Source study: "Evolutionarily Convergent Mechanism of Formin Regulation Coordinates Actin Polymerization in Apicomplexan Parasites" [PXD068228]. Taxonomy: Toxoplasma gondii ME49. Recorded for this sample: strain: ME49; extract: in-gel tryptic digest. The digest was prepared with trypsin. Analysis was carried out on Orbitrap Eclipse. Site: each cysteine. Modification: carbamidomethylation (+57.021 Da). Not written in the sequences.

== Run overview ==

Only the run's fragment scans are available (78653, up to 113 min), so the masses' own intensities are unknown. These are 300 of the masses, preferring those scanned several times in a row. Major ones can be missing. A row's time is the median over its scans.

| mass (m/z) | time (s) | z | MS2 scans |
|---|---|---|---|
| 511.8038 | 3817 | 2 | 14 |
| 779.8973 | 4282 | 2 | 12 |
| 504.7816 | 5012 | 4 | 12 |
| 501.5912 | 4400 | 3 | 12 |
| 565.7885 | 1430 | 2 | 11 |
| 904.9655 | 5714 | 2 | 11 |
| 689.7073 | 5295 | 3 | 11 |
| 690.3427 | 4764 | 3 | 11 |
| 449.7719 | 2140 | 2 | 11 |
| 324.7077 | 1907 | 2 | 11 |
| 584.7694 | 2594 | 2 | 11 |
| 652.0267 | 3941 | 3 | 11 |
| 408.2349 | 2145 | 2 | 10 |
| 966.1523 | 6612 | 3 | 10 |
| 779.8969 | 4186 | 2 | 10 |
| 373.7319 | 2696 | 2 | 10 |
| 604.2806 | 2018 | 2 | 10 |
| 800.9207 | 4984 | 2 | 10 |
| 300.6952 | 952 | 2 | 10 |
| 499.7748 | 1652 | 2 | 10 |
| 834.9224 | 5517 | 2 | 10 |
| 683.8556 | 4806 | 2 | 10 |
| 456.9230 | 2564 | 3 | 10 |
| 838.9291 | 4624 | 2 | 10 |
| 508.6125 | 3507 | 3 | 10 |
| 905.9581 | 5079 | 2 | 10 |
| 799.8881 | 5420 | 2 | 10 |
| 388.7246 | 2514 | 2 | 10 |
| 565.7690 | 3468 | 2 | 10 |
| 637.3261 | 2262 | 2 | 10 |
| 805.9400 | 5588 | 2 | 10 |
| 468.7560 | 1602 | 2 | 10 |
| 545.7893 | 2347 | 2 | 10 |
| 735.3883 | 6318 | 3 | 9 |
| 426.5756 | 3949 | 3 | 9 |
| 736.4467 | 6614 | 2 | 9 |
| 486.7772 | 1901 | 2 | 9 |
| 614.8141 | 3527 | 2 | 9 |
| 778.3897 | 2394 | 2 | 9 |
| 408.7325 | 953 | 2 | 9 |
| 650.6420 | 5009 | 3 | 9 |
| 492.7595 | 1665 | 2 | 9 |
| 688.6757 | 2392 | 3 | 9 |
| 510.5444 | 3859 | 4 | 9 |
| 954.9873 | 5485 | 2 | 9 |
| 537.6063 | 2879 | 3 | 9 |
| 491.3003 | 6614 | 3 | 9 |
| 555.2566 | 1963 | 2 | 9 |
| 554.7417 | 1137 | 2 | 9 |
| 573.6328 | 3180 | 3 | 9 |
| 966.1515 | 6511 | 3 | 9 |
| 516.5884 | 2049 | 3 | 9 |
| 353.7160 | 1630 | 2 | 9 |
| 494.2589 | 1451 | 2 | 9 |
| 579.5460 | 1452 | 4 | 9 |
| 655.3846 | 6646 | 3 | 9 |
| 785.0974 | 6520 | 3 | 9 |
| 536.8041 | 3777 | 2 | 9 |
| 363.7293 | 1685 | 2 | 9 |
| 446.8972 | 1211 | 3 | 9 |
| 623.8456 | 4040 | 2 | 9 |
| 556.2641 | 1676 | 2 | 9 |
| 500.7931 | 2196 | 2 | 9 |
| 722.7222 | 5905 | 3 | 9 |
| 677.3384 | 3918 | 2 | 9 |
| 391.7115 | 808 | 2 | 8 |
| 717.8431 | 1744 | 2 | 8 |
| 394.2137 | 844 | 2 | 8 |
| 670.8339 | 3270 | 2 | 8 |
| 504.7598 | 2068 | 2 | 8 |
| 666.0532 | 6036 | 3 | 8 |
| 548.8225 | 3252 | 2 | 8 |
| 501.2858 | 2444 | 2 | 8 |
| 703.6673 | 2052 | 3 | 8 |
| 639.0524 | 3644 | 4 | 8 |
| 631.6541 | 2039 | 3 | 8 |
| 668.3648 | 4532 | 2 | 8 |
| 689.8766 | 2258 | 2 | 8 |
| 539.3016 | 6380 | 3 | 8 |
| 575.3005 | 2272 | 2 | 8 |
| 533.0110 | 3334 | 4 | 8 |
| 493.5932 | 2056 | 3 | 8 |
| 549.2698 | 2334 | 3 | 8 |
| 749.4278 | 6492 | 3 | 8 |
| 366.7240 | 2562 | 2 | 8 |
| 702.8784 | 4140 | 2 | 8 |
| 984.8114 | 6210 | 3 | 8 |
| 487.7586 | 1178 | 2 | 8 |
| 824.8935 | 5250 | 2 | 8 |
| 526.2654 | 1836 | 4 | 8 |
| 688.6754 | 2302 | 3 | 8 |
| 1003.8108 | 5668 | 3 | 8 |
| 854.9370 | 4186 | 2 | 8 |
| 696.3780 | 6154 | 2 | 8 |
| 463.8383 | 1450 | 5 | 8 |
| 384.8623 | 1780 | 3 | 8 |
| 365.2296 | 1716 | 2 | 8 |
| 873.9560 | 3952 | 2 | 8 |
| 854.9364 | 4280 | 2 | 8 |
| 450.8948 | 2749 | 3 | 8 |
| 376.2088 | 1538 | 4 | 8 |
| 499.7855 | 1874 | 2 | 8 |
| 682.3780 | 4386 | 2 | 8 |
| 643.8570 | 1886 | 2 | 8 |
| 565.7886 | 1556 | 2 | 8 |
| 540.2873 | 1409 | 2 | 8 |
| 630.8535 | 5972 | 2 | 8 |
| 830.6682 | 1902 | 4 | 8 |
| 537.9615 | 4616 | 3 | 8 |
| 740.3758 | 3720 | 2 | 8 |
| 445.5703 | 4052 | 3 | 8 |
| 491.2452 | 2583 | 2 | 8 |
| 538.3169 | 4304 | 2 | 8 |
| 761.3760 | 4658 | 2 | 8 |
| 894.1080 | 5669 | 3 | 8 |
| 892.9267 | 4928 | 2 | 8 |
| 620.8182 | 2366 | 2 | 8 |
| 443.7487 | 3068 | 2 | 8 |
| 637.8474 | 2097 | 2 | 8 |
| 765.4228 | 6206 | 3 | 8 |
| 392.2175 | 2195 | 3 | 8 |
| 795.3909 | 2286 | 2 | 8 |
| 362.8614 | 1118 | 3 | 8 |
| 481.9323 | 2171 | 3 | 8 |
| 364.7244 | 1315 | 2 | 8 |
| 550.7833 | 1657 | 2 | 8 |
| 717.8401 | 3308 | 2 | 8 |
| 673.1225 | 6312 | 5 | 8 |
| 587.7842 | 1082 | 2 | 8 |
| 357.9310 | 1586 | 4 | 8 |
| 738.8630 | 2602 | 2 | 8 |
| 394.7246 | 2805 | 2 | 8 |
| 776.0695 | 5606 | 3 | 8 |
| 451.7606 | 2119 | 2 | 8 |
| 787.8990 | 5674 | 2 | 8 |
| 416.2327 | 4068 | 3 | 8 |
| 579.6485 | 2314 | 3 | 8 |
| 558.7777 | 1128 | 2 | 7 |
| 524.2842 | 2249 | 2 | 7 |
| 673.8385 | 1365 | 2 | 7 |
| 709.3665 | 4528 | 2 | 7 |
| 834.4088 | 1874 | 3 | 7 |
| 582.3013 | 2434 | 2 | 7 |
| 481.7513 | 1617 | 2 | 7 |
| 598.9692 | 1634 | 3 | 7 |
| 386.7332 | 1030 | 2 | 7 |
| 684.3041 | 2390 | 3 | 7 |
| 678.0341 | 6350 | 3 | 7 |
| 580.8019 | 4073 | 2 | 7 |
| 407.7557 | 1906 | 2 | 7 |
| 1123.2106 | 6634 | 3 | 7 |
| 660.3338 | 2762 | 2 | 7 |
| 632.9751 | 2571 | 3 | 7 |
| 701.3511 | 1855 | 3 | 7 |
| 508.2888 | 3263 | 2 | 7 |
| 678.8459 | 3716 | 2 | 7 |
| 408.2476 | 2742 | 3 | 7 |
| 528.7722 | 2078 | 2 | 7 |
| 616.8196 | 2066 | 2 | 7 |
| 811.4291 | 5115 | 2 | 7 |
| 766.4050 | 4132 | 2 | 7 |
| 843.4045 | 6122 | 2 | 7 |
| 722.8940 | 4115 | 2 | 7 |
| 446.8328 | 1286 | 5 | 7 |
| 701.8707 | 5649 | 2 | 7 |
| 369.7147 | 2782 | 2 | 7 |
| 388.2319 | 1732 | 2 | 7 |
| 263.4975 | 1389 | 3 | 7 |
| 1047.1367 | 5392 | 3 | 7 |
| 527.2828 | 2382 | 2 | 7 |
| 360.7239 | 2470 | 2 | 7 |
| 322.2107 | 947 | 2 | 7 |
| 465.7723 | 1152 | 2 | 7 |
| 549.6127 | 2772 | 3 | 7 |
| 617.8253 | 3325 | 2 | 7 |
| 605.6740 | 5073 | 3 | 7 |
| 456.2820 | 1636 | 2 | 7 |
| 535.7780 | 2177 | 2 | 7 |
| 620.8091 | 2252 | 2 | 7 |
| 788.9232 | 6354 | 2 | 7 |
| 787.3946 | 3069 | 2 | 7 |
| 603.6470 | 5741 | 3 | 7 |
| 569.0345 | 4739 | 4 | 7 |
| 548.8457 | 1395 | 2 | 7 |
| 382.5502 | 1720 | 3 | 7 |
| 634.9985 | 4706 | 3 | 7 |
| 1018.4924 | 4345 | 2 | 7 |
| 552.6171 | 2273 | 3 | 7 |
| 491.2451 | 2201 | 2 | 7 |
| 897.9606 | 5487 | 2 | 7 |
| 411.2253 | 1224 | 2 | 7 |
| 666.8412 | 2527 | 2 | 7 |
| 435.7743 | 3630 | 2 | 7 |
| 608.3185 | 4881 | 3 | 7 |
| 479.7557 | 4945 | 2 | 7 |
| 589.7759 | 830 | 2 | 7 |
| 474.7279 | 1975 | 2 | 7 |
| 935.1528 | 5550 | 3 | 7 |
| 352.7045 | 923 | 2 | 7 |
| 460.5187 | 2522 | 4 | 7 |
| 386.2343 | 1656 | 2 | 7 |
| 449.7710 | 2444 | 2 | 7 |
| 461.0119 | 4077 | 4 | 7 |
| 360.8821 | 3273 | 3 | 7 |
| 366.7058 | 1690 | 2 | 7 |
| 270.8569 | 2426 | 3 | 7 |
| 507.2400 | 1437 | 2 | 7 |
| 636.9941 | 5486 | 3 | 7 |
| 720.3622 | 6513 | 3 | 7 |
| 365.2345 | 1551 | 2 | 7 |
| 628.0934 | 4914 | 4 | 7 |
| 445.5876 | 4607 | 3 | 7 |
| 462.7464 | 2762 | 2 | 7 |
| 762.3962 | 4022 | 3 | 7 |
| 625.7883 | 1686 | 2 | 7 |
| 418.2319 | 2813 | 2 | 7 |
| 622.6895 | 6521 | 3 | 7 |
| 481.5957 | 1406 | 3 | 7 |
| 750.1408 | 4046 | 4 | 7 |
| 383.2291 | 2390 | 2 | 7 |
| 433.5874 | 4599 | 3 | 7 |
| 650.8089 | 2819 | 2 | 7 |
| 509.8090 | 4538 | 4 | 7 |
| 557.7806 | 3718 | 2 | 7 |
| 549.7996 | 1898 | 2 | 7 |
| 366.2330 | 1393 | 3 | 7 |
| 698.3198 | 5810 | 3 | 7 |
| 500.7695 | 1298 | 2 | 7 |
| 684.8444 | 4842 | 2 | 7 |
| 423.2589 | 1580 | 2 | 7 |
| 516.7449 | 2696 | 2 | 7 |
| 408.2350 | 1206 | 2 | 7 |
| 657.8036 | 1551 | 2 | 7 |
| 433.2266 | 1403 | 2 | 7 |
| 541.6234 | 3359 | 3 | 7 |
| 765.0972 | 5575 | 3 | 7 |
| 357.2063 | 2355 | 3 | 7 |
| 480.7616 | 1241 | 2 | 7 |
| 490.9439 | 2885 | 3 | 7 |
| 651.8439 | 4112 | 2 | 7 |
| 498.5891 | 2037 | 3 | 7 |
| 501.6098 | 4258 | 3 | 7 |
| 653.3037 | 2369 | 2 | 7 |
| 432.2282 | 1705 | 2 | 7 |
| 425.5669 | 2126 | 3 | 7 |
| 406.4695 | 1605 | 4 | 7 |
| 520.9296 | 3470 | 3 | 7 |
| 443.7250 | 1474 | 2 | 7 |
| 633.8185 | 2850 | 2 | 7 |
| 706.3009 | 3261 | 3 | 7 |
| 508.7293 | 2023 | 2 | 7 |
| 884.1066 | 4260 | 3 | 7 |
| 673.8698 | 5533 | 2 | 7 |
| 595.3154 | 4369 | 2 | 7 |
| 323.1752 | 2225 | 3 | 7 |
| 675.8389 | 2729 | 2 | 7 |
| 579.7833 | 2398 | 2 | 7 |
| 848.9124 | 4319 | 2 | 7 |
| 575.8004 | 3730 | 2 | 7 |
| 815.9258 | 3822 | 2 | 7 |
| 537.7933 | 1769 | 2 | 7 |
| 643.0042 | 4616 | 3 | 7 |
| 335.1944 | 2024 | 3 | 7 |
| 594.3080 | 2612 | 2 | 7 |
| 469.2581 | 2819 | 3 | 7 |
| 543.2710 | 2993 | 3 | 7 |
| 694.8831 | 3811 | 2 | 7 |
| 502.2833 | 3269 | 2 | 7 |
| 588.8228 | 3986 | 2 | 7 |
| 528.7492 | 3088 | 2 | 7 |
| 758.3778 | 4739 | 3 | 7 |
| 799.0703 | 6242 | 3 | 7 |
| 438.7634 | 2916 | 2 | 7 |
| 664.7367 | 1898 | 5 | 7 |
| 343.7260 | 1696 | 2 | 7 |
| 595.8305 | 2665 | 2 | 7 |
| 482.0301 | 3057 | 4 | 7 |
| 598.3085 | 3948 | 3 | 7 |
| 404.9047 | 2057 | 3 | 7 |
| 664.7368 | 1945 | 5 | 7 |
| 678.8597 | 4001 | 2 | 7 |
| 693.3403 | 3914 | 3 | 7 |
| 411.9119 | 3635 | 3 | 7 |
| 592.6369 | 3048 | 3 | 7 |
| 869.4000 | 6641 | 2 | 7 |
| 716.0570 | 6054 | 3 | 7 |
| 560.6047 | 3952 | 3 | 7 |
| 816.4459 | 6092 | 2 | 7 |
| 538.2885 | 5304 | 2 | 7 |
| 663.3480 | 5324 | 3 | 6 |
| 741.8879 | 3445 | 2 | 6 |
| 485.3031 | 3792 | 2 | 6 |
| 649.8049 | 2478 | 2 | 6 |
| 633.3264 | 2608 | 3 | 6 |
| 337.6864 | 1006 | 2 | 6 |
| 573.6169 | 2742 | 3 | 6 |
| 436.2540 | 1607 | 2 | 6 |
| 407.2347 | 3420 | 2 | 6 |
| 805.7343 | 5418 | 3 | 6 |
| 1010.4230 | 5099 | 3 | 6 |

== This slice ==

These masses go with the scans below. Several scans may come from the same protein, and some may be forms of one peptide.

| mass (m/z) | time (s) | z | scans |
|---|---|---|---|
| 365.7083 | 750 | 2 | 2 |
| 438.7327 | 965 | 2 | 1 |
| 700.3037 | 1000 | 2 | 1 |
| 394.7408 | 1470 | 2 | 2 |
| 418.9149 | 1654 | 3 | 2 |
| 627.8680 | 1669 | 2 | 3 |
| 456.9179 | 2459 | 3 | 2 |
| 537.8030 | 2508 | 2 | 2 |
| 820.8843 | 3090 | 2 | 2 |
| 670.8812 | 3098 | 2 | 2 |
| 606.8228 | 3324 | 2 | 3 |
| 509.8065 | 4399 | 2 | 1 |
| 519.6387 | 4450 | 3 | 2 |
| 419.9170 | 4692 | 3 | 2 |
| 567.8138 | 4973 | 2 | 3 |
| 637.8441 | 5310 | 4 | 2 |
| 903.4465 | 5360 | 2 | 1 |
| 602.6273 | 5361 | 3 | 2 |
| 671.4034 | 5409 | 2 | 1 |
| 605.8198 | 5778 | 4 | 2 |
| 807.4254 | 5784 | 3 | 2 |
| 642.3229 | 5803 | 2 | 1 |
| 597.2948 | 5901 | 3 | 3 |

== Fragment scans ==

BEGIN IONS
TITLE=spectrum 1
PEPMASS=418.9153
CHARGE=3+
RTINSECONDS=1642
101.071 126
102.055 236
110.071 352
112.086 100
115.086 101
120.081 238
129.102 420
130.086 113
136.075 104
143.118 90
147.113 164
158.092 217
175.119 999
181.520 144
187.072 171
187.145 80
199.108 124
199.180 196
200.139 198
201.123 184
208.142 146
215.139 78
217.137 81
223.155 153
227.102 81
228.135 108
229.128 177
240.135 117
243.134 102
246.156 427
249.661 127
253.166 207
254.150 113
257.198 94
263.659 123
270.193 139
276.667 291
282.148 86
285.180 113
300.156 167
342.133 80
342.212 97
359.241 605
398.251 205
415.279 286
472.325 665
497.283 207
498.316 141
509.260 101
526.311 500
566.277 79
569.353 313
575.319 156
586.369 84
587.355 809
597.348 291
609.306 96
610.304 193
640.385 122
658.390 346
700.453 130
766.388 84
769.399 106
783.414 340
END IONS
Interpretation: LRQQAADLIAR, 0.99
Interpreted peaks: imm. Q 101.071, imm. R-NH3 112.086, y1-NH3 158.092, y1 175.119, internal-AD 187.072, y2-NH3 229.128, y2 246.156, b2-NH3 253.166, b4++ 263.659, b2 270.193, internal-ADL 300.156, y3-NH3 342.212, y3 359.241, b3 398.251, y4 472.325, a4 498.316, b4 526.311, a5 569.353, y5 587.355, b5 597.348, y6-H2O 640.385, y6 658.390, b7-NH3 766.388, b7 783.414

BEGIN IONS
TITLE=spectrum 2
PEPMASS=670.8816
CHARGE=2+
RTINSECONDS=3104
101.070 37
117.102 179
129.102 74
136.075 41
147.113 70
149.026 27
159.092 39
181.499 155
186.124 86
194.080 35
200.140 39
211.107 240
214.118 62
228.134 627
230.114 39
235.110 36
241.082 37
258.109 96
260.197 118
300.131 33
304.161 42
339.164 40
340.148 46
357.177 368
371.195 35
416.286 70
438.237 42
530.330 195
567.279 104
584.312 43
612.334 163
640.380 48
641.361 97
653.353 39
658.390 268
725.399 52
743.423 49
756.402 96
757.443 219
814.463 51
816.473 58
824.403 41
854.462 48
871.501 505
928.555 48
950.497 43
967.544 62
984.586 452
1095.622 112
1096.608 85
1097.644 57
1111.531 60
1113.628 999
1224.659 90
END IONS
Interpretation: VQELNVQNGVLK, 0.99
Interpreted peaks: imm. Q 101.070, y1-H2O 129.102, y1 147.113, internal-NV-CO 186.124, a2 200.140, b2-NH3 211.107, internal-NV 214.118, b2 228.134, internal-QE-CO 230.114, internal-QE 258.109, y2 260.197, internal-QNG 300.131, b3-H2O 339.164, b3-NH3 340.148, b3 357.177, internal-QEL 371.195, y4 416.286, y5 530.330, b5-NH3 567.279, y6-NH3 641.361, y6 658.390, y8 871.501, y9 984.586, y10-H2O 1095.622, y10-NH3 1096.608, y10 1113.628, y11-NH3 1224.659

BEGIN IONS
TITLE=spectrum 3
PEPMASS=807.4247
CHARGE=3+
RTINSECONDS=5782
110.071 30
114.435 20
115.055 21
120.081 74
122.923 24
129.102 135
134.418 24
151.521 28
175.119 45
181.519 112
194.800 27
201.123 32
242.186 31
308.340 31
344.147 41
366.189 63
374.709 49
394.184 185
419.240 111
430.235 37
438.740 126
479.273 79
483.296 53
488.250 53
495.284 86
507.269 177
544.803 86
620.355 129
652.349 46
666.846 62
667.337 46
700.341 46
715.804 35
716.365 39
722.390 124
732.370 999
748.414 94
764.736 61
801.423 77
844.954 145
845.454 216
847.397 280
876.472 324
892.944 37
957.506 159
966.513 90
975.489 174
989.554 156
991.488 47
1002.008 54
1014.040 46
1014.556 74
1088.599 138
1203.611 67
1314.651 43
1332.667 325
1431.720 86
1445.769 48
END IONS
Interpretation: AGGAHIIQQIVEDLKDPSEPFR, 0.99
Interpreted peaks: imm. H 110.071, imm. F 120.081, y1 175.119, internal-LK 242.186, internal-VED 344.147, b8-NH3++ 366.189, b8++ 374.709, b5 394.184, y3 419.240, b9++ 438.740, a6 479.273, internal-IIQQ 483.296, y8++ 488.250, b10++ 495.284, b6 507.269, b7 620.355, b13++ 666.846, y12++ 716.365, y6 732.370, b8 748.414, y20+++ 764.736, p-H2O+++ 801.423, b16++ 844.954, b16++ iso1 845.454, y7 847.397, b9 876.472, y16++ 957.506, y8 975.489, b10 989.554, y17++ 1014.040, y10 1203.611, y11-H2O 1314.651, y12 1431.720, b14 1445.769

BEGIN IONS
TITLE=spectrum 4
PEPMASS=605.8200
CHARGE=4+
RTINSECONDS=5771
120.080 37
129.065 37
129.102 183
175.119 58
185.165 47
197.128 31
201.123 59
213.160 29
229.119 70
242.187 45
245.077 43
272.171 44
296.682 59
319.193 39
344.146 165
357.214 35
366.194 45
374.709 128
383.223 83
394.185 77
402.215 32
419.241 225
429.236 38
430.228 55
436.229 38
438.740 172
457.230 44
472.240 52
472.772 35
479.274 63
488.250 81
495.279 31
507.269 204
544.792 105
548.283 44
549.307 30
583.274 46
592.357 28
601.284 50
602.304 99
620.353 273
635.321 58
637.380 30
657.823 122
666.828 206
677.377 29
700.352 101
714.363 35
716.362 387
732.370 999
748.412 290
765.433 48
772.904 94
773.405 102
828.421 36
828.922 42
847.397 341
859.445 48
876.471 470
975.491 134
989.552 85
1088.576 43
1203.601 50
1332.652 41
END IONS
The same neutral mass as scan 3, at another charge and at about the same time. Shared peaks include scan 3's y1, y3, y6, y7, y8, y8++, y10 and y12++.
Interpretation: AGGAHIIQQIVEDLKDPSEPFR, 0.99
Interpreted peaks: imm. F 120.080, b2 129.065, y1 175.119, internal-IV-CO 185.165, internal-VE-CO 201.123, internal-IV 213.160, internal-VE 229.119, internal-LK 242.187, internal-ED 245.077, internal-VED 344.146, internal-DLK 357.214, b8-NH3++ 366.194, b8++ 374.709, b5 394.185, y3-NH3 402.215, y3 419.241, b9-NH3++ 430.228, b9++ 438.740, internal-IVED 457.230, internal-DLKD 472.240, a6 479.274, y8++ 488.250, b10++ 495.279, b6 507.269, y9++ 544.792, y4 548.283, a7 592.357, y10++ 602.304, b7 620.353, y5 635.321, y11-H2O++ 657.823, y11++ 666.828, y6-H2O 714.363, y12++ 716.362, y6 732.370, b8 748.412, y13++ 772.904, y13++ iso1 773.405, y14-NH3++ 828.421, y14-NH3++ iso1 828.922, y7 847.397, b9-NH3 859.445, b9 876.471, y8 975.491, b10 989.552, y9 1088.576, y10 1203.601, y11 1332.652

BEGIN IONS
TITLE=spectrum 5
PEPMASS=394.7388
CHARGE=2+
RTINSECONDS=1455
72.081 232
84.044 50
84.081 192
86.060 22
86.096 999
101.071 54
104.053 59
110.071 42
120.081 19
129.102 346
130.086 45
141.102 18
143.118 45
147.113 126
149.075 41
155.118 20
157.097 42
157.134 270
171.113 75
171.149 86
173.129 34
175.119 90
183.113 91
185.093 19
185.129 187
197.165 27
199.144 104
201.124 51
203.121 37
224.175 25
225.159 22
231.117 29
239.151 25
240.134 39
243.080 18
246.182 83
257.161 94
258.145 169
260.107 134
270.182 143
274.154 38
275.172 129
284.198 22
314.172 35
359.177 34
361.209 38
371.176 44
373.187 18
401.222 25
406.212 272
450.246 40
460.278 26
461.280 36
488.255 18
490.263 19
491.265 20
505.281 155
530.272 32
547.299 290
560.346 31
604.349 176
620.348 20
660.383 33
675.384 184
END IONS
Interpretation: IAVVMQK, 0.99
Interpreted peaks: imm. V 72.081, imm. Q-NH3 84.044, imm. K-NH3 84.081, imm. L/I 86.096, imm. Q 101.071, imm. M 104.053, y1-H2O 129.102, y1-NH3 130.086, internal-AV-CO 143.118, y1 147.113, a2 157.134, internal-AV 171.113, internal-VV-CO 171.149, b2 185.129, internal-VV 199.144, internal-VM-CO 203.121, internal-VM 231.117, y2-H2O 257.161, y2-NH3 258.145, internal-MQ 260.107, internal-AVV 270.182, y2 275.172, b3 284.198, internal-VMQ 359.177, internal-AVVM 401.222, y3 406.212, y4-NH3 488.255, y4 505.281, y5 604.349, y6 675.384

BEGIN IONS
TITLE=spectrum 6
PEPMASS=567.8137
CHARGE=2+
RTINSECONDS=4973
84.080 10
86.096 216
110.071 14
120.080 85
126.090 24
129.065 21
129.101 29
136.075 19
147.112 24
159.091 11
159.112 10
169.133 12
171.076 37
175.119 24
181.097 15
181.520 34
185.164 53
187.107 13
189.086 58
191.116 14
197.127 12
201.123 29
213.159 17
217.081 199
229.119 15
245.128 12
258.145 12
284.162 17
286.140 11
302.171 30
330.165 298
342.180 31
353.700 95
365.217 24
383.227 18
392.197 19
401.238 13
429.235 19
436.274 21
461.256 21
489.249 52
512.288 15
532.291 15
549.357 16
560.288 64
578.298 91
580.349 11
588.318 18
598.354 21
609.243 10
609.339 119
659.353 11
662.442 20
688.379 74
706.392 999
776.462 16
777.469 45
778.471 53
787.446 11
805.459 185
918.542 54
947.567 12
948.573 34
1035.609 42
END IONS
Interpretation: TDIVPPFFAK, 0.99
Interpreted peaks: imm. K-NH3 84.080, imm. L/I 86.096, imm. F 120.080, y1-H2O 129.101, y1 147.112, internal-VP-CO 169.133, internal-IV-CO 185.164, a2 189.086, internal-VP 197.127, y2-NH3 201.123, internal-IV 213.159, b2 217.081, internal-DI 229.119, internal-PF 245.128, a3 302.171, b3 330.165, internal-PPF 342.180, y6++ 353.700, y3 365.217, internal-PFF 392.197, a4 401.238, b4 429.235, internal-PPFF 489.249, y4 512.288, internal-PPFFA 560.288, y5 609.339, y6 706.392, y7 805.459, y8 918.542

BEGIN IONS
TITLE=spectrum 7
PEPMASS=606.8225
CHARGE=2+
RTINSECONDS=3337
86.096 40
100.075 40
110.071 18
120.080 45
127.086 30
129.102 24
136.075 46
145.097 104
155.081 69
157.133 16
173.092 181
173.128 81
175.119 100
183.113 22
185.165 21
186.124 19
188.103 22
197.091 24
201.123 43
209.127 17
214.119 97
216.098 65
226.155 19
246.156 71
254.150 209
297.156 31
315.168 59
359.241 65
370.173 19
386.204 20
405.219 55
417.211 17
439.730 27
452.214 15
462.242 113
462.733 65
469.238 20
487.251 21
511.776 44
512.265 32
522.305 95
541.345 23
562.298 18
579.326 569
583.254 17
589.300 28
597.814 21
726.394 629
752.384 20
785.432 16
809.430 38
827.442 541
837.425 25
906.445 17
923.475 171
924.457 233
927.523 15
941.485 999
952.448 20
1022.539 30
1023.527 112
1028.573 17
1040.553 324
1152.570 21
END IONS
Interpretation: ATVNTFGYIAR, 0.99
Interpreted peaks: imm. L/I 86.096, imm. F 120.080, imm. Y 136.075, a2 145.097, b2-H2O 155.081, b2 173.092, internal-TV-CO 173.128, y1 175.119, internal-TV-H2O 183.113, internal-VN-CO 186.124, internal-NT-CO 188.103, internal-TV 201.123, internal-VN 214.119, internal-NT 216.098, y2 246.156, b3-H2O 254.150, internal-TVN-H2O 297.156, internal-TVN 315.168, y3 359.241, b4 386.204, y7-H2O++ 405.219, y8-H2O++ 462.242, y8-NH3++ 462.733, b5-H2O 469.238, b5 487.251, y9-H2O++ 511.776, y9-NH3++ 512.265, y4 522.305, y5-NH3 562.298, y5 579.326, p-H2O++ 597.814, y6 726.394, y7-H2O 809.430, y7 827.442, y8-H2O 923.475, y8-NH3 924.457, y8 941.485, y9-H2O 1022.539, y9-NH3 1023.527, y9 1040.553

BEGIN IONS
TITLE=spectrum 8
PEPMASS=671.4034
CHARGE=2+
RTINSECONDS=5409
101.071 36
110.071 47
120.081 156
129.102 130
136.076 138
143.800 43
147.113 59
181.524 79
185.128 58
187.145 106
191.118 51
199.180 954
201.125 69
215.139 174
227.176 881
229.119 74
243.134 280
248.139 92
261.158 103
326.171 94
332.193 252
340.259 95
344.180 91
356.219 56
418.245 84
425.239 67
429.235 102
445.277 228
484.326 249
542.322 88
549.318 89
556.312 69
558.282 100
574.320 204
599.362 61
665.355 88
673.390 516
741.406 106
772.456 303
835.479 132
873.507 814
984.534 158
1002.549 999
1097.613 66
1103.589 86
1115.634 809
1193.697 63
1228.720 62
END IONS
Interpretation: LLIETVVEIANK, 0.99
Interpreted peaks: y1-H2O 129.102, y1 147.113, internal-IA 185.128, a2 199.180, internal-TV 201.125, internal-IE-CO 215.139, b2 227.176, internal-VE 229.119, internal-IE 243.134, y2 261.158, internal-IET-H2O 326.171, y3 332.193, b3 340.259, internal-IET 344.180, internal-LIE 356.219, internal-ETVV 429.235, y4 445.277, y10-H2O++ 549.318, y5-H2O 556.312, y5 574.320, y6 673.390, y7 772.456, y8 873.507, y9-H2O 984.534, y9 1002.549, y10-H2O 1097.613, y10 1115.634, y11 1228.720

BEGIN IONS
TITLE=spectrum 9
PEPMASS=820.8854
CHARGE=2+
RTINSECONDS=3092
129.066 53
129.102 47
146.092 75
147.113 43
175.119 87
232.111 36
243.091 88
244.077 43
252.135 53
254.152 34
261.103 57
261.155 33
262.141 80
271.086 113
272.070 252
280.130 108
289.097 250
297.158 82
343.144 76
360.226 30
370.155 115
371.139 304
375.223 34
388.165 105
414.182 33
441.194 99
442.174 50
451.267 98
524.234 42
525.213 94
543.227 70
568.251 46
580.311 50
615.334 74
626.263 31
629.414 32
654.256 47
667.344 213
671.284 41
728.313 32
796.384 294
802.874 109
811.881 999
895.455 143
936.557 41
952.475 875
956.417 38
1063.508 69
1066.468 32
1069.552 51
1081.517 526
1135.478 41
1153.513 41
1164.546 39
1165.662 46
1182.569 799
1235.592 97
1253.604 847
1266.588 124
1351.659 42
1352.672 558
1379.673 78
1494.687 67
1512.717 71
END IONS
Interpretation: QCVATEGVESEYIR, 0.99
Interpreted peaks: y1 175.119, a2 261.103, b2-H2O 271.086, b2-NH3 272.070, b2 289.097, b3-H2O 370.155, b3-NH3 371.139, b3 388.165, b4-H2O 441.194, b4-NH3 442.174, y3 451.267, b5-NH3 543.227, y4 580.311, y5 667.344, b6-H2O 671.284, y6 796.384, p-H2O++ 811.881, y7 895.455, y8 952.475, b9-H2O 956.417, y9-H2O 1063.508, y9 1081.517, y10-H2O 1164.546, y10 1182.569, y11-H2O 1235.592, y11 1253.604, y12 1352.672, y13-H2O 1494.687, y13 1512.717

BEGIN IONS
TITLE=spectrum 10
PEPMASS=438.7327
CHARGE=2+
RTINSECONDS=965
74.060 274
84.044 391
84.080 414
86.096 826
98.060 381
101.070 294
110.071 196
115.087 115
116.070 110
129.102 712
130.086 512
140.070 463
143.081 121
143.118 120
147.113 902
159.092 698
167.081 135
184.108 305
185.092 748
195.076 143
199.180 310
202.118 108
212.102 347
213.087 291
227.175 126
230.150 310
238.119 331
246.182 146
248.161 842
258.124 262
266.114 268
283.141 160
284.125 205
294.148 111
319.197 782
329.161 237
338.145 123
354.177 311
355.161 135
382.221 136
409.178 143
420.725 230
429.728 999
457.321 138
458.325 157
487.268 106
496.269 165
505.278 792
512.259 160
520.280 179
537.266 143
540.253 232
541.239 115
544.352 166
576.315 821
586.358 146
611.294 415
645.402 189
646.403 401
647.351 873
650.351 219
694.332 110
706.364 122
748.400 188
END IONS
Interpretation: QTAAWATK, 0.99
Interpreted peaks: imm. T 74.060, imm. Q-NH3 84.044, imm. K-NH3 84.080, a1 101.070, internal-AA-CO 115.087, y1-H2O 129.102, y1-NH3 130.086, internal-AA 143.081, y1 147.113, imm. W 159.092, a2 202.118, b2-H2O 212.102, b2-NH3 213.087, y2-H2O 230.150, y2 248.161, internal-AW 258.124, b3-H2O 283.141, b3-NH3 284.125, y3 319.197, internal-AAW 329.161, b4-H2O 354.177, b4-NH3 355.161, p-H2O++ 429.728, y4-H2O 487.268, y4 505.278, b5-H2O 540.253, b5-NH3 541.239, y5 576.315, b6-H2O 611.294, y6 647.351, y7 748.400

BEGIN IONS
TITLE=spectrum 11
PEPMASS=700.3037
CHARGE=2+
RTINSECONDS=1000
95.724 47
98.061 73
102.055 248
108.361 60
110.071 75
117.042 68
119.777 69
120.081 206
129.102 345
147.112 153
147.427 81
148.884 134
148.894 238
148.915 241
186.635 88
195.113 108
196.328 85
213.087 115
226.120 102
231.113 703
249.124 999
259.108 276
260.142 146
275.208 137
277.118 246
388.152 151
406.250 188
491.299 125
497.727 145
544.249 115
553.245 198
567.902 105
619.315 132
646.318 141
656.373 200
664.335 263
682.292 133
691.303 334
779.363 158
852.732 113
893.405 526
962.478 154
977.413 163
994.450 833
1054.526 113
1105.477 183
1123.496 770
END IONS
Interpretation: EFETNDEEMKK, 0.99
Interpreted peaks: a1 102.055, imm. F 120.081, y1-H2O 129.102, y1 147.112, a2 249.124, b2-H2O 259.108, internal-MK 260.142, y2 275.208, b2 277.118, b3-H2O 388.152, y3 406.250, y8++ 497.727, y9-H2O++ 553.245, y5-H2O 646.318, y5 664.335, p-H2O++ 691.303, y6 779.363, y7 893.405, y8-NH3 977.413, y8 994.450, y9-H2O 1105.477, y9 1123.496

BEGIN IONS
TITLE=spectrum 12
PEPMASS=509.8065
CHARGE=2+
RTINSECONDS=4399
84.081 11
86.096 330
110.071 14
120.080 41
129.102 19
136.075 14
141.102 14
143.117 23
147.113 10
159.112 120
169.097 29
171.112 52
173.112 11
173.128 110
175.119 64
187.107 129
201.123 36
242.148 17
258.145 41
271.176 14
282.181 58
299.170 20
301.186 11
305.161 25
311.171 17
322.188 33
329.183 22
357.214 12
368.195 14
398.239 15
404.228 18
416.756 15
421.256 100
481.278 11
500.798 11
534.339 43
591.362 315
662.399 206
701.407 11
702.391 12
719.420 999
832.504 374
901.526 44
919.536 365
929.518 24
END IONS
Interpretation: VSLGAGIVFR, 0.99
Interpreted peaks: imm. L/I 86.096, imm. F 120.080, internal-LG-CO 143.117, a2 159.112, b2-H2O 169.097, internal-LG 171.112, internal-SL-CO 173.128, y1 175.119, b2 187.107, internal-SL 201.123, internal-LGA 242.148, internal-SLG 258.145, b3-H2O 282.181, internal-LGAG 299.170, y2-NH3 305.161, y2 322.188, internal-SLGA 329.183, b4 357.214, y3-NH3 404.228, y8++ 416.756, y3 421.256, p-H2O++ 500.798, y4 534.339, y5 591.362, y6 662.399, y7-NH3 702.391, y7 719.420, y8 832.504, y9-H2O 901.526, y9 919.536

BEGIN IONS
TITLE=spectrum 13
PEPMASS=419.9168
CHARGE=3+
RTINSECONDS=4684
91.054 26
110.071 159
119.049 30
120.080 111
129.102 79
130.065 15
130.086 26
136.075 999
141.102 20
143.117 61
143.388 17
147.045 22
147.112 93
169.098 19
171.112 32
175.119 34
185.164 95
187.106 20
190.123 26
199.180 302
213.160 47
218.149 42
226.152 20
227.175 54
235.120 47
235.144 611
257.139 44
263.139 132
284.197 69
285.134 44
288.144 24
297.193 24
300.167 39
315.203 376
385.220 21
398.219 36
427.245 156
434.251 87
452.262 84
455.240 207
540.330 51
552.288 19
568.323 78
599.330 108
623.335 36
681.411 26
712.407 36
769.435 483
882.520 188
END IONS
Interpretation: YVLLGLFHPAK, 0.99
Interpreted peaks: imm. H 110.071, imm. F 120.080, y1-H2O 129.102, y1-NH3 130.086, imm. Y 136.075, internal-PA-CO 141.102, internal-LG-CO 143.117, y1 147.112, internal-PA 169.098, internal-LG 171.112, internal-VL-CO 185.164, internal-LL-CO 199.180, internal-VL 213.160, y2 218.149, internal-LL 227.175, internal-HP 235.120, a2 235.144, internal-FH-CO 257.139, b2 263.139, internal-LLG 284.197, internal-FH 285.134, y3-H2O 297.193, y5++ 300.167, y3 315.203, y7++ 385.220, internal-LFH 398.219, y4-H2O 434.251, y4 452.262, internal-GLFH 455.240, y5 599.330, y6 712.407, y7 769.435, y8 882.520

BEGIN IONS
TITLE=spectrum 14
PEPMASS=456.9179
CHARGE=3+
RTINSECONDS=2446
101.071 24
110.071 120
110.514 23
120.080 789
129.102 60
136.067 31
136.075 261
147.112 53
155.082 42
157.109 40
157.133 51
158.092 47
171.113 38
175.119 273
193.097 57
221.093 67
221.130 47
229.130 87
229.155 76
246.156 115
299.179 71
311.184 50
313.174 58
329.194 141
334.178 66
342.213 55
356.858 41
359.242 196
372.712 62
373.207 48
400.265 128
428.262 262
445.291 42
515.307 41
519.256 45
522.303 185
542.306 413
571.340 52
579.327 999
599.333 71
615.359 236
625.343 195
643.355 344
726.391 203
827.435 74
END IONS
Compared with scan 7, the neutral mass is about 156.10 Da heavier. Shared peaks include scan 7's y1, y2, y3, y4, y5, y6 and y7. Moved by the same mass: scan 7's b2 to 329.194 (b3 here), b4 to 542.306 (b5 here), b5 to 643.355 (b6 here).
Interpretation: RATVNTFGYIAR, 0.99
Interpreted peaks: imm. F 120.080, imm. Y 136.075, y1-H2O 157.109, y1-NH3 158.092, y1 175.119, internal-GY-CO 193.097, internal-GY 221.093, y2-NH3 229.130, y2 246.156, b3-H2O 311.184, b6-H2O++ 313.174, b3 329.194, internal-GYI 334.178, y3-NH3 342.213, y3 359.242, a4 400.265, b4 428.262, y4 522.303, b5 542.306, y5 579.327, a6 615.359, b6-H2O 625.343, b6 643.355, y6 726.391, y7 827.435

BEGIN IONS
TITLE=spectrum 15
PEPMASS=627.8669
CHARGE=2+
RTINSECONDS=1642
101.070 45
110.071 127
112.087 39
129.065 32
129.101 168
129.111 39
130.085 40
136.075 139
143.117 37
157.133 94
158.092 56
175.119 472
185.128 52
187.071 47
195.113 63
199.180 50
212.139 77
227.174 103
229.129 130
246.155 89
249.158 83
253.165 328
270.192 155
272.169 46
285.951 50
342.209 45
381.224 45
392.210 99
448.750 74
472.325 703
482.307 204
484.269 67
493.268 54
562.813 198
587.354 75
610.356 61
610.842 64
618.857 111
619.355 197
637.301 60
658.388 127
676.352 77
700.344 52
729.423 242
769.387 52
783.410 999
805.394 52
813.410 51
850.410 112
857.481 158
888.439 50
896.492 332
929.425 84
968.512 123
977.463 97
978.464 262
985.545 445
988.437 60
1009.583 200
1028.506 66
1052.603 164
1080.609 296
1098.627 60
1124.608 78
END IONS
The same neutral mass as scan 1, at another charge and at about the same time. Recurring here: that scan's b2, b7, y1, y2, y4, y5 and y6.
Interpretation: LRQQAADLIAR, 0.99
Interpreted peaks: imm. Q 101.070, imm. R-NH3 112.087, internal-IA-CO 157.133, y1-NH3 158.092, y1 175.119, internal-IA 185.128, internal-AD 187.071, internal-LI-CO 199.180, internal-LI 227.174, y2-NH3 229.129, y2 246.155, b2-NH3 253.165, b2 270.192, y3-NH3 342.209, b3-NH3 381.224, b7++ 392.210, b8++ 448.750, y4 472.325, y9-H2O++ 484.269, y9++ 493.268, y10-NH3++ 562.813, y5 587.354, p-H2O++ 618.857, p-NH3++ 619.355, y6 658.388, y7 729.423, b7 783.410, y8 857.481, b8 896.492, y9-NH3 968.512, y9 985.545, b9 1009.583, b10 1080.609, y10-NH3 1124.608

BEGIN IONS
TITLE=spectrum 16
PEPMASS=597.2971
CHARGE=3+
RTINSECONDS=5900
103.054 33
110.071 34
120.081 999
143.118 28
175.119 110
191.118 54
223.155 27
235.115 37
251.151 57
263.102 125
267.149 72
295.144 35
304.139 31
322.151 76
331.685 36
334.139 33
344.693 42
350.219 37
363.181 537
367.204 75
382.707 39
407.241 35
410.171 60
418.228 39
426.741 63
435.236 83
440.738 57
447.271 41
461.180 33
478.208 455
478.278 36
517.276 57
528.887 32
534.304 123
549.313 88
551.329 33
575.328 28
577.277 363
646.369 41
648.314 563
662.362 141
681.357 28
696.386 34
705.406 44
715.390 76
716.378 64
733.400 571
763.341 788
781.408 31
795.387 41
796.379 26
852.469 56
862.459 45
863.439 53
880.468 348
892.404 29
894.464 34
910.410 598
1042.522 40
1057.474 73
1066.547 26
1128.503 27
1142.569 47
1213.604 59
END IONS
Interpretation: SPHLVQAFFDAVDGMR, 0.99
Interpreted peaks: imm. H 110.071, imm. F 120.081, y1 175.119, internal-HL-CO 223.155, internal-HL 251.151, internal-FD 263.102, internal-FF-CO 267.149, internal-FF 295.144, b3-H2O 304.139, b3 322.151, b6++ 331.685, internal-FDA 334.139, internal-HLV 350.219, y3 363.181, b7++ 367.204, a4 407.241, internal-FFD 410.171, b4 435.236, b8++ 440.738, internal-PHLV 447.271, y4-NH3 461.180, y4 478.208, internal-HLVQ 478.278, b5 534.304, internal-PHLVQ 575.328, y5 577.277, internal-PHLVQA 646.369, y6 648.314, b6 662.362, a7 705.406, b7-H2O 715.390, b7-NH3 716.378, b7 733.400, y7 763.341, a8 852.469, b8-H2O 862.459, b8-NH3 863.439, b8 880.468, y8-H2O 892.404, y8 910.410, y9 1057.474, b10 1142.569, b11 1213.604
Likely co-fragmented peptide: LPNQDIVNVFMAEAAR (3+, m/z 596.64): y5 517.276, b6 681.357, y7 795.387, b8 894.464

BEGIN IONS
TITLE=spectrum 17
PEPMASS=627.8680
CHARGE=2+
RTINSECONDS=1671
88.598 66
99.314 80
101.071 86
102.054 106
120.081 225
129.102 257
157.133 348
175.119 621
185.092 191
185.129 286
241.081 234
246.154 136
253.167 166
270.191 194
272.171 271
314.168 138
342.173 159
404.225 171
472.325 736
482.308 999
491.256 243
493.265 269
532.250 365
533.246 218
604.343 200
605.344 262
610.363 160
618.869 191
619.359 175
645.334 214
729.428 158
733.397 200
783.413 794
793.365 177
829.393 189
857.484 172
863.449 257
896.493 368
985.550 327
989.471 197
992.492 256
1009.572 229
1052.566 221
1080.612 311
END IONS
Same precursor as scan 15 and at about the same time. The peaks in common include that scan's b9, b10, y1, y2, y4, y7, y8 and y9.
Interpretation: LRQQAADLIAR, 0.99
Interpreted peaks: imm. Q 101.071, y1 175.119, y2 246.154, b2-NH3 253.167, b2 270.191, y4 472.325, p-H2O++ 618.869, p-NH3++ 619.359, y7 729.428, b7 783.413, y8 857.484, b8 896.493, y9 985.550, b9 1009.572, b10 1080.612

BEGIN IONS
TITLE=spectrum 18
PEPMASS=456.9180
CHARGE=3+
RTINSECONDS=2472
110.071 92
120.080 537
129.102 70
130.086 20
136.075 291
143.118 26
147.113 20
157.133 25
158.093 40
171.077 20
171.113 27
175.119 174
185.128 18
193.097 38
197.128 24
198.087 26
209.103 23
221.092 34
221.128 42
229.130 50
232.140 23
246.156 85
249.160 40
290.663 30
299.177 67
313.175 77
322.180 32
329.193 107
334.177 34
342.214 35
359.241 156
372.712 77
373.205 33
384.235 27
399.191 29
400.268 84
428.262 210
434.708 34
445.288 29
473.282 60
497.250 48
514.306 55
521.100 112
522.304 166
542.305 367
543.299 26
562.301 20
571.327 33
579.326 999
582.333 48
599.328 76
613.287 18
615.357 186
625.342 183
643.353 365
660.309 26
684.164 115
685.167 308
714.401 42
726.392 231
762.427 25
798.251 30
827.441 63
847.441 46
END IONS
The same precursor as scan 14 and at about the same time. Shared peaks include that scan's b6, y1, y2, y3, y4, y5, y6 and y7.
Interpretation: RATVNTFGYIAR, 0.99
Interpreted peaks: imm. F 120.080, imm. Y 136.075, internal-IA-CO 157.133, y1-NH3 158.093, y1 175.119, internal-IA 185.128, internal-GY-CO 193.097, internal-GY 221.092, y2-NH3 229.130, y2 246.156, b6-H2O++ 313.175, b6++ 322.180, b3 329.193, internal-GYI 334.177, y3-NH3 342.214, y3 359.241, a4 400.268, b4 428.262, y4 522.304, b5 542.305, b10++ 562.301, y5 579.326, a6 615.357, b6-H2O 625.342, b6 643.353, y6 726.392, y7 827.441, b8 847.441

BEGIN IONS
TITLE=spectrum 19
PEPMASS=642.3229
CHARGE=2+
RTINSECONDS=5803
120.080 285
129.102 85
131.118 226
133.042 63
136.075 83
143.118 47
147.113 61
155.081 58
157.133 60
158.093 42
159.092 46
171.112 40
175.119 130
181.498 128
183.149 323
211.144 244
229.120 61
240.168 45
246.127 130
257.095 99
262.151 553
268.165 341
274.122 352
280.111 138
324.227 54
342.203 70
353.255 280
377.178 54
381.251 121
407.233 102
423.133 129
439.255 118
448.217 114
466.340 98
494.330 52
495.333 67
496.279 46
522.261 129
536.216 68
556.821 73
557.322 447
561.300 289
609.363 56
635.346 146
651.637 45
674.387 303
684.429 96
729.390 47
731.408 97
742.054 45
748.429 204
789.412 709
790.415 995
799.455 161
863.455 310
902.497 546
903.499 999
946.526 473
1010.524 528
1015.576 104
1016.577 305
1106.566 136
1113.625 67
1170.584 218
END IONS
Interpretation: ICFDLLDM(+15.99)LK, 0.99
Interpreted peaks: imm. F 120.080, y1-H2O 129.102, imm. C(cam) 133.042, y1 147.113, a2 246.127, b2 274.122, y3 407.233, y4 522.261, b4 536.216, y5 635.346, y6-CH4SO 684.429, y6-NH3 731.408, y6 748.429, y7-CH4SO 799.455, y7 863.455, y8-CH4SO 946.526, y8 1010.524

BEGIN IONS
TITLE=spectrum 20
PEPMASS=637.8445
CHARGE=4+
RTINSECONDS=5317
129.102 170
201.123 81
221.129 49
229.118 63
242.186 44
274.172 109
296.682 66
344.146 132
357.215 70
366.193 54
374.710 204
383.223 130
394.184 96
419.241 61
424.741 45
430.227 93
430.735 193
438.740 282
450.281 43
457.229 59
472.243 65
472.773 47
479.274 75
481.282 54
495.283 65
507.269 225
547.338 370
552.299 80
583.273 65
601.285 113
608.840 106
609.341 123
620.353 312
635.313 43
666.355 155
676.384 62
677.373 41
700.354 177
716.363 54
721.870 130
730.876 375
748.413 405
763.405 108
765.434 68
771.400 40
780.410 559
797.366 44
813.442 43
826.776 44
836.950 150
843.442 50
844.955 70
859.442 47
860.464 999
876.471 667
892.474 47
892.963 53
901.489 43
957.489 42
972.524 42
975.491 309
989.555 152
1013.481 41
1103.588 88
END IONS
Compared with scan 3, the neutral mass is about 128.10 Da heavier. The peaks in common include scan 3's b7, b8, b8++, b9, b9++, b10, b10++ and b16++. Moved by the same mass, divided by the ion's charge: scan 3's y3 to 547.338 (y4 here), y6 to 860.464 (y7 here), y7 to 975.491 (y8 here), y8 to 1103.588 (y9 here), y8++ to 552.299 (y9++ here).
Interpretation: AGGAHIIQQIVEDLKDPSEPFRK, 0.99
Interpreted peaks: y1-H2O 129.102, internal-VE-CO 201.123, internal-VE 229.118, internal-LK 242.186, y4++ 274.172, internal-VED 344.146, internal-DLK 357.215, b8-NH3++ 366.193, b8++ 374.710, b5 394.184, b9-NH3++ 430.227, y7++ 430.735, b9++ 438.740, y3 450.281, internal-IVED 457.229, internal-DLKD 472.243, a6 479.274, b10++ 495.283, b6 507.269, y4 547.338, y9++ 552.299, y10++ 608.840, b12++ 609.341, b7 620.353, y11++ 666.355, y5 676.384, y12-H2O++ 721.870, y12++ 730.876, b8 748.413, y6 763.405, y13-H2O++ 771.400, y13++ 780.410, y14++ 836.950, y7-NH3 843.442, b16++ 844.955, b9-NH3 859.442, y7 860.464, b9 876.471, y15-NH3++ 892.474, y8-H2O 957.489, b10-NH3 972.524, y8 975.491, b10 989.555, y9 1103.588

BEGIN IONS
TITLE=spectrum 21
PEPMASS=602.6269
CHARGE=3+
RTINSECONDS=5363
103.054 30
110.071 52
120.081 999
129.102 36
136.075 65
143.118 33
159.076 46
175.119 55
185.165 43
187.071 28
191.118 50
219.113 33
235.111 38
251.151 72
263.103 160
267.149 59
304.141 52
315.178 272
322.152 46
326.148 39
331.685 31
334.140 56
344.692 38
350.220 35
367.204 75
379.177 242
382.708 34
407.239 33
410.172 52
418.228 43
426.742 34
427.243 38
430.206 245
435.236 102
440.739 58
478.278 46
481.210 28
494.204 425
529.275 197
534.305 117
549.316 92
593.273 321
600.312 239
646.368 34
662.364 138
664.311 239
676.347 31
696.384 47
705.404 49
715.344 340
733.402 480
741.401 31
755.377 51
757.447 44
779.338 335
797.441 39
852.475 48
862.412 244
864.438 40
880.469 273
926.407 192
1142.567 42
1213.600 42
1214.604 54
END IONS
Compared with scan 16, the neutral mass is about 15.99 Da heavier. The peaks in common include that scan's b6++, b7, b7++, b8, b8++, b10, b11 and y1. Shifted by that mass: that scan's y3 to 379.177, y4 to 494.204, y5 to 593.273, y6 to 664.311, y7 to 779.338.
Interpretation: SPHLVQAFFDAVDGM(+15.99)R, 0.98
Interpreted peaks: imm. H 110.071, imm. F 120.081, internal-DA-CO 159.076, y1 175.119, internal-DA 187.071, internal-AF-CO 191.118, internal-AF 219.113, internal-HL 251.151, internal-FD 263.103, b3-H2O 304.141, y3-CH4SO 315.178, b3 322.152, b6++ 331.685, internal-FDA 334.140, internal-HLV 350.220, b7++ 367.204, y3 379.177, a4 407.239, internal-FFD 410.172, y4-CH4SO 430.206, b4 435.236, b8++ 440.739, internal-HLVQ 478.278, internal-AFFD 481.210, y4 494.204, y5-CH4SO 529.275, b5 534.305, y5 593.273, y6-CH4SO 600.312, internal-PHLVQA 646.368, b6 662.364, y6 664.311, a7 705.404, y7-CH4SO 715.344, b7 733.402, y7 779.338, a8 852.475, y8-CH4SO 862.412, b8 880.469, y8 926.407, b10 1142.567, b11 1213.600, b11 iso1 1214.604

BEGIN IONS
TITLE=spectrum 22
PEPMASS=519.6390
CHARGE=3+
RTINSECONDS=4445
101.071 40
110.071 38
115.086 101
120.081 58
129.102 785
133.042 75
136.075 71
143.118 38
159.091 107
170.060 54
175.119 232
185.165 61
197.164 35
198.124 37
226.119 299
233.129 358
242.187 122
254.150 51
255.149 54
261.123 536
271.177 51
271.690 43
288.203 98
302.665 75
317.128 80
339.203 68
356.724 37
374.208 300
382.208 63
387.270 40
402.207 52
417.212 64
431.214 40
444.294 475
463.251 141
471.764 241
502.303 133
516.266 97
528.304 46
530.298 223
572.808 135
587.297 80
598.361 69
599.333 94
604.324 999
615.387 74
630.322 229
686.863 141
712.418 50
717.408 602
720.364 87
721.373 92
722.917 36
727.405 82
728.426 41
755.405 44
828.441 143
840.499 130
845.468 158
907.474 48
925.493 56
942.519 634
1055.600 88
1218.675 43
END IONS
Interpretation: IKPYLPQICGVIR, 0.99
Interpreted peaks: imm. Q 101.071, imm. C(cam) 133.042, imm. Y 136.075, y1 175.119, internal-PQ-CO 198.124, internal-PQ 226.119, internal-PY-CO 233.129, b2 242.187, internal-PY 261.123, y2-NH3 271.177, y2 288.203, y5++ 302.665, internal-CGV 317.128, internal-LPQ 339.203, b6++ 356.724, internal-PYL 374.208, y3 387.270, y4 444.294, y8-NH3++ 463.251, y8++ 471.764, b4 502.303, y9++ 528.304, y5-NH3 587.297, b5-NH3 598.361, y5 604.324, b5 615.387, y6 717.408, y7-NH3 828.441, b7 840.499, y7 845.468, y8-NH3 925.493, y8 942.519, y9 1055.600, y10 1218.675

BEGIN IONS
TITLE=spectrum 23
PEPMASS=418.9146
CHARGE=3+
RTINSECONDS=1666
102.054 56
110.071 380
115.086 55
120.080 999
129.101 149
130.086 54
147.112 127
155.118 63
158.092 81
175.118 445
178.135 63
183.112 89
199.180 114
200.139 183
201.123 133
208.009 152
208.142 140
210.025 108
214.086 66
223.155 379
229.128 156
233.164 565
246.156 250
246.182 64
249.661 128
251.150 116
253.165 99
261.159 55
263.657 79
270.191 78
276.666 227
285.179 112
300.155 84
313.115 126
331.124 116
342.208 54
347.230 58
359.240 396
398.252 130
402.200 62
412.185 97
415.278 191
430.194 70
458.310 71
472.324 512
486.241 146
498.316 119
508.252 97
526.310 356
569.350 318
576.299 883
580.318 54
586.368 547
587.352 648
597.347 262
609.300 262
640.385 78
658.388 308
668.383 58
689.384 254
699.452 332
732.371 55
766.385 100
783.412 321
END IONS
Same neutral mass as scan 17, in a different charge state and at about the same time. Shared peaks include that scan's b2, b7, y1, y2 and y4.
Interpretation: LRQQAADLIAR, 0.99
Interpreted peaks: y1-NH3 158.092, y1 175.118, y2-NH3 229.128, y2 246.156, b2-NH3 253.165, b4++ 263.657, b2 270.191, internal-ADL 300.155, y3 359.240, b3 398.252, y4 472.324, a4 498.316, b4 526.310, a5 569.350, b5-NH3 580.318, y5 587.352, b5 597.347, a6 640.385, y6 658.388, b6 668.383, b7-NH3 766.385, b7 783.412

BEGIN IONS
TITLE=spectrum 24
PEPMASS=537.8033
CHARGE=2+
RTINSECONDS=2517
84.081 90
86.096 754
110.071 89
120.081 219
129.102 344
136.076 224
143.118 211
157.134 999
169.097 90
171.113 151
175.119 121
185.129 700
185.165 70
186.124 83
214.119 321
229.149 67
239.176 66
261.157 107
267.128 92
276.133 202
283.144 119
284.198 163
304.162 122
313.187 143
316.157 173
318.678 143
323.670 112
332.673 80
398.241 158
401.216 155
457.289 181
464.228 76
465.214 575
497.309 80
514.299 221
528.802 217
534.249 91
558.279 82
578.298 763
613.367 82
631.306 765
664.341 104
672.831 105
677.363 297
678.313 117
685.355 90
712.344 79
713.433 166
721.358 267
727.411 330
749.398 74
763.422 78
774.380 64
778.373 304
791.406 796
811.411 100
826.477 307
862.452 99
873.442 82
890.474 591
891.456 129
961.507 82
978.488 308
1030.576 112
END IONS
Interpretation: AIVNVIGM(+15.99)NK, 0.99
Interpreted peaks: imm. K-NH3 84.081, imm. L/I 86.096, y1-H2O 129.102, a2 157.134, b2 185.129, internal-VN-CO 186.124, internal-VN 214.119, y2 261.157, b3 284.198, internal-VNV 313.187, b4 398.241, y4-CH4SO 401.216, y4 465.214, b5 497.309, y5-CH4SO 514.299, p-H2O++ 528.802, y5 578.298, y6-CH4SO 613.367, y6 677.363, y7-CH4SO 727.411, y7-NH3 774.380, y7 791.406, y8-CH4SO 826.477, y8 890.474
Likely co-fragmented peptide: VAPAASHSLFPTEER (3+, m/z 537.94): b2 171.113, y1 175.119, y2 304.162, y4 534.249, y5 631.306, y6 778.373, y7 891.456, y8 978.488

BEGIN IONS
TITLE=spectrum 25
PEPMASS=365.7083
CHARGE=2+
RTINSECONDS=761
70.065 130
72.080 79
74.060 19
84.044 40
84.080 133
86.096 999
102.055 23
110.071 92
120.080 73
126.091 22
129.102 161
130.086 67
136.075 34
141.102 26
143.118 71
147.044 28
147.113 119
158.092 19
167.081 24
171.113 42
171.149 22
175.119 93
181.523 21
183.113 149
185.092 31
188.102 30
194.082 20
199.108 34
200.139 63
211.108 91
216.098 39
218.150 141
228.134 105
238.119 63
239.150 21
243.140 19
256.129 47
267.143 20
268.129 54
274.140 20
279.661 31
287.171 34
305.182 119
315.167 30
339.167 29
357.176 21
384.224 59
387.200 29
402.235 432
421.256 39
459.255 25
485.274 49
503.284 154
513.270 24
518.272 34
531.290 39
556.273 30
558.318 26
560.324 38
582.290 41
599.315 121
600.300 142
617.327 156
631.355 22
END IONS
Interpretation: LNTPSAK, 0.99
Interpreted peaks: imm. P 70.065, imm. T 74.060, imm. K-NH3 84.080, imm. L/I 86.096, y1-H2O 129.102, y1-NH3 130.086, y1 147.113, internal-PS-H2O 167.081, internal-TP-CO 171.113, internal-PS 185.092, internal-NT-CO 188.102, internal-TP 199.108, a2 200.139, b2-NH3 211.108, internal-NT 216.098, y2 218.150, b2 228.134, internal-PSA-H2O 238.119, y5-H2O++ 243.140, internal-PSA 256.129, y3-H2O 287.171, y3 305.182, internal-TPSA 357.176, y4-H2O 384.224, y4 402.235, y5-H2O 485.274, y5 503.284, b5 513.270, y6-H2O 599.315, y6-NH3 600.300, y6 617.327

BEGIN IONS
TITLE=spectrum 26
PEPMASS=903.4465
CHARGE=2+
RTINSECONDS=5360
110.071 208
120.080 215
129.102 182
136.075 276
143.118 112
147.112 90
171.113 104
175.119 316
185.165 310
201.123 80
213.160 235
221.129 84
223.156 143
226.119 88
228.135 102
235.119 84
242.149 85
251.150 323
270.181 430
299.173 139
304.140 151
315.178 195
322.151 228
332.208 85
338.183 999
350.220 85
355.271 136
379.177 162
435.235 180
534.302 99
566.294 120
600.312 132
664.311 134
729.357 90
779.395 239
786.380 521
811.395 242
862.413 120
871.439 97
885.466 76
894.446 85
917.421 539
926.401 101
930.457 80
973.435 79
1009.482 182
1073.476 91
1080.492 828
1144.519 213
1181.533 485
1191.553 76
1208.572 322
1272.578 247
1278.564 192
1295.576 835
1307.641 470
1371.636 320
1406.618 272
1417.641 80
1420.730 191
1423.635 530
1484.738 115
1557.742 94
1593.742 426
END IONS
The same neutral mass as scan 21, at another charge and at about the same time. The peaks in common include that scan's b3, b4, b5, y1, y3, y6 and y8.
Interpretation: SPHLVQAFFDAVDGM(+15.99)R, 0.90
Interpreted peaks: imm. H 110.071, imm. F 120.080, y1 175.119, internal-VQA 299.173, b3-H2O 304.140, y3-CH4SO 315.178, b3 322.151, internal-HLV 350.220, y3 379.177, b4 435.235, b5 534.302, y6-CH4SO 600.312, y6 664.311, y14-CH4SO++ 779.395, y14++ 811.395, y8-CH4SO 862.413, p-CH4SO++ 871.439, p-H2O++ 894.446, y8 926.401, y9-CH4SO 1009.482, y9 1073.476, y10 1144.519, y11-CH4SO 1208.572, y11 1272.578, y12-CH4SO 1307.641, y12 1371.636, y13-CH4SO 1420.730, b14 1484.738

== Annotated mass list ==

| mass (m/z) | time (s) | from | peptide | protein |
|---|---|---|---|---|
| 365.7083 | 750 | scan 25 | LNTPSAK | U2 small nuclear ribonucleoprotein family protein, putative (S8F8W2) |
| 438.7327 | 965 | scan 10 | QTAAWATK | U2 small nuclear ribonucleoprotein family protein, putative (S8F8W2) |
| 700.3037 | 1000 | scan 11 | EFETNDEEMKK | U2 small nuclear ribonucleoprotein family protein, putative (S8F8W2) |
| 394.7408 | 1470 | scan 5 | IAVVMQK | U2 small nuclear ribonucleoprotein family protein, putative (S8F8W2) |
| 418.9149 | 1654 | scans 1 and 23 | LRQQAADLIAR | U2 small nuclear ribonucleoprotein family protein, putative (S8F8W2) |
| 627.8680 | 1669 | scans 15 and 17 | LRQQAADLIAR | U2 small nuclear ribonucleoprotein family protein, putative (S8F8W2) |
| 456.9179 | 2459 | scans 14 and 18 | RATVNTFGYIAR | U2 small nuclear ribonucleoprotein family protein, putative (S8F8W2) |
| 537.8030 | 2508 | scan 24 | AIVNVIGM(+15.99)NK | U2 small nuclear ribonucleoprotein family protein, putative (S8F8W2) |
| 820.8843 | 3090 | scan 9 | QCVATEGVESEYIR | U2 small nuclear ribonucleoprotein family protein, putative (S8F8W2) |
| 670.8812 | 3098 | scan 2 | VQELNVQNGVLK | U2 small nuclear ribonucleoprotein family protein, putative (S8F8W2) |
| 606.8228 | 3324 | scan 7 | ATVNTFGYIAR | U2 small nuclear ribonucleoprotein family protein, putative (S8F8W2) |
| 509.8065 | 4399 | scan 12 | VSLGAGIVFR | U2 small nuclear ribonucleoprotein family protein, putative (S8F8W2) |
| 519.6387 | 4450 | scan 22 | IKPYLPQICGVIR | U2 small nuclear ribonucleoprotein family protein, putative (S8F8W2) |
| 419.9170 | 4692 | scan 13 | YVLLGLFHPAK | U2 small nuclear ribonucleoprotein family protein, putative (S8F8W2) |
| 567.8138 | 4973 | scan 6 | TDIVPPFFAK | U2 small nuclear ribonucleoprotein family protein, putative (S8F8W2) |
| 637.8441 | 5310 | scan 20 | AGGAHIIQQIVEDLKDPSEPFRK | U2 small nuclear ribonucleoprotein family protein, putative (S8F8W2) |
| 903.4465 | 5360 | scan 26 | SPHLVQAFFDAVDGM(+15.99)R | U2 small nuclear ribonucleoprotein family protein, putative (S8F8W2) |
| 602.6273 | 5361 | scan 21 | SPHLVQAFFDAVDGM(+15.99)R | U2 small nuclear ribonucleoprotein family protein, putative (S8F8W2) |
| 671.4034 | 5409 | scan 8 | LLIETVVEIANK | U2 small nuclear ribonucleoprotein family protein, putative (S8F8W2) |
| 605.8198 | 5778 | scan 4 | AGGAHIIQQIVEDLKDPSEPFR | U2 small nuclear ribonucleoprotein family protein, putative (S8F8W2) |
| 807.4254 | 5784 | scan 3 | AGGAHIIQQIVEDLKDPSEPFR | U2 small nuclear ribonucleoprotein family protein, putative (S8F8W2) |
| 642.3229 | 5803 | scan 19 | ICFDLLDM(+15.99)LK | U2 small nuclear ribonucleoprotein family protein, putative (S8F8W2) |
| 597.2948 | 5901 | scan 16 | SPHLVQAFFDAVDGMR | U2 small nuclear ribonucleoprotein family protein, putative (S8F8W2) |

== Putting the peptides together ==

- Scans 1, 2, 3, 4, 5, 6, 7, 8, 9, 10, 11, 12, 13, 14, 15, 16, 17, 18, 19, 20, 21, 22, 23, 24, 25 and 26: 19 peptides of U2 small nuclear ribonucleoprotein family protein, putative (TGME49_205010, S8F8W2). These scans cover residues 857-867, 875-898, 913-947, 1007-1019, 1022-1046, 1081-1090, 1140-1149, 1157-1168, 1220-1231, 1268-1275 and 1305-1341 of its 1386 residues.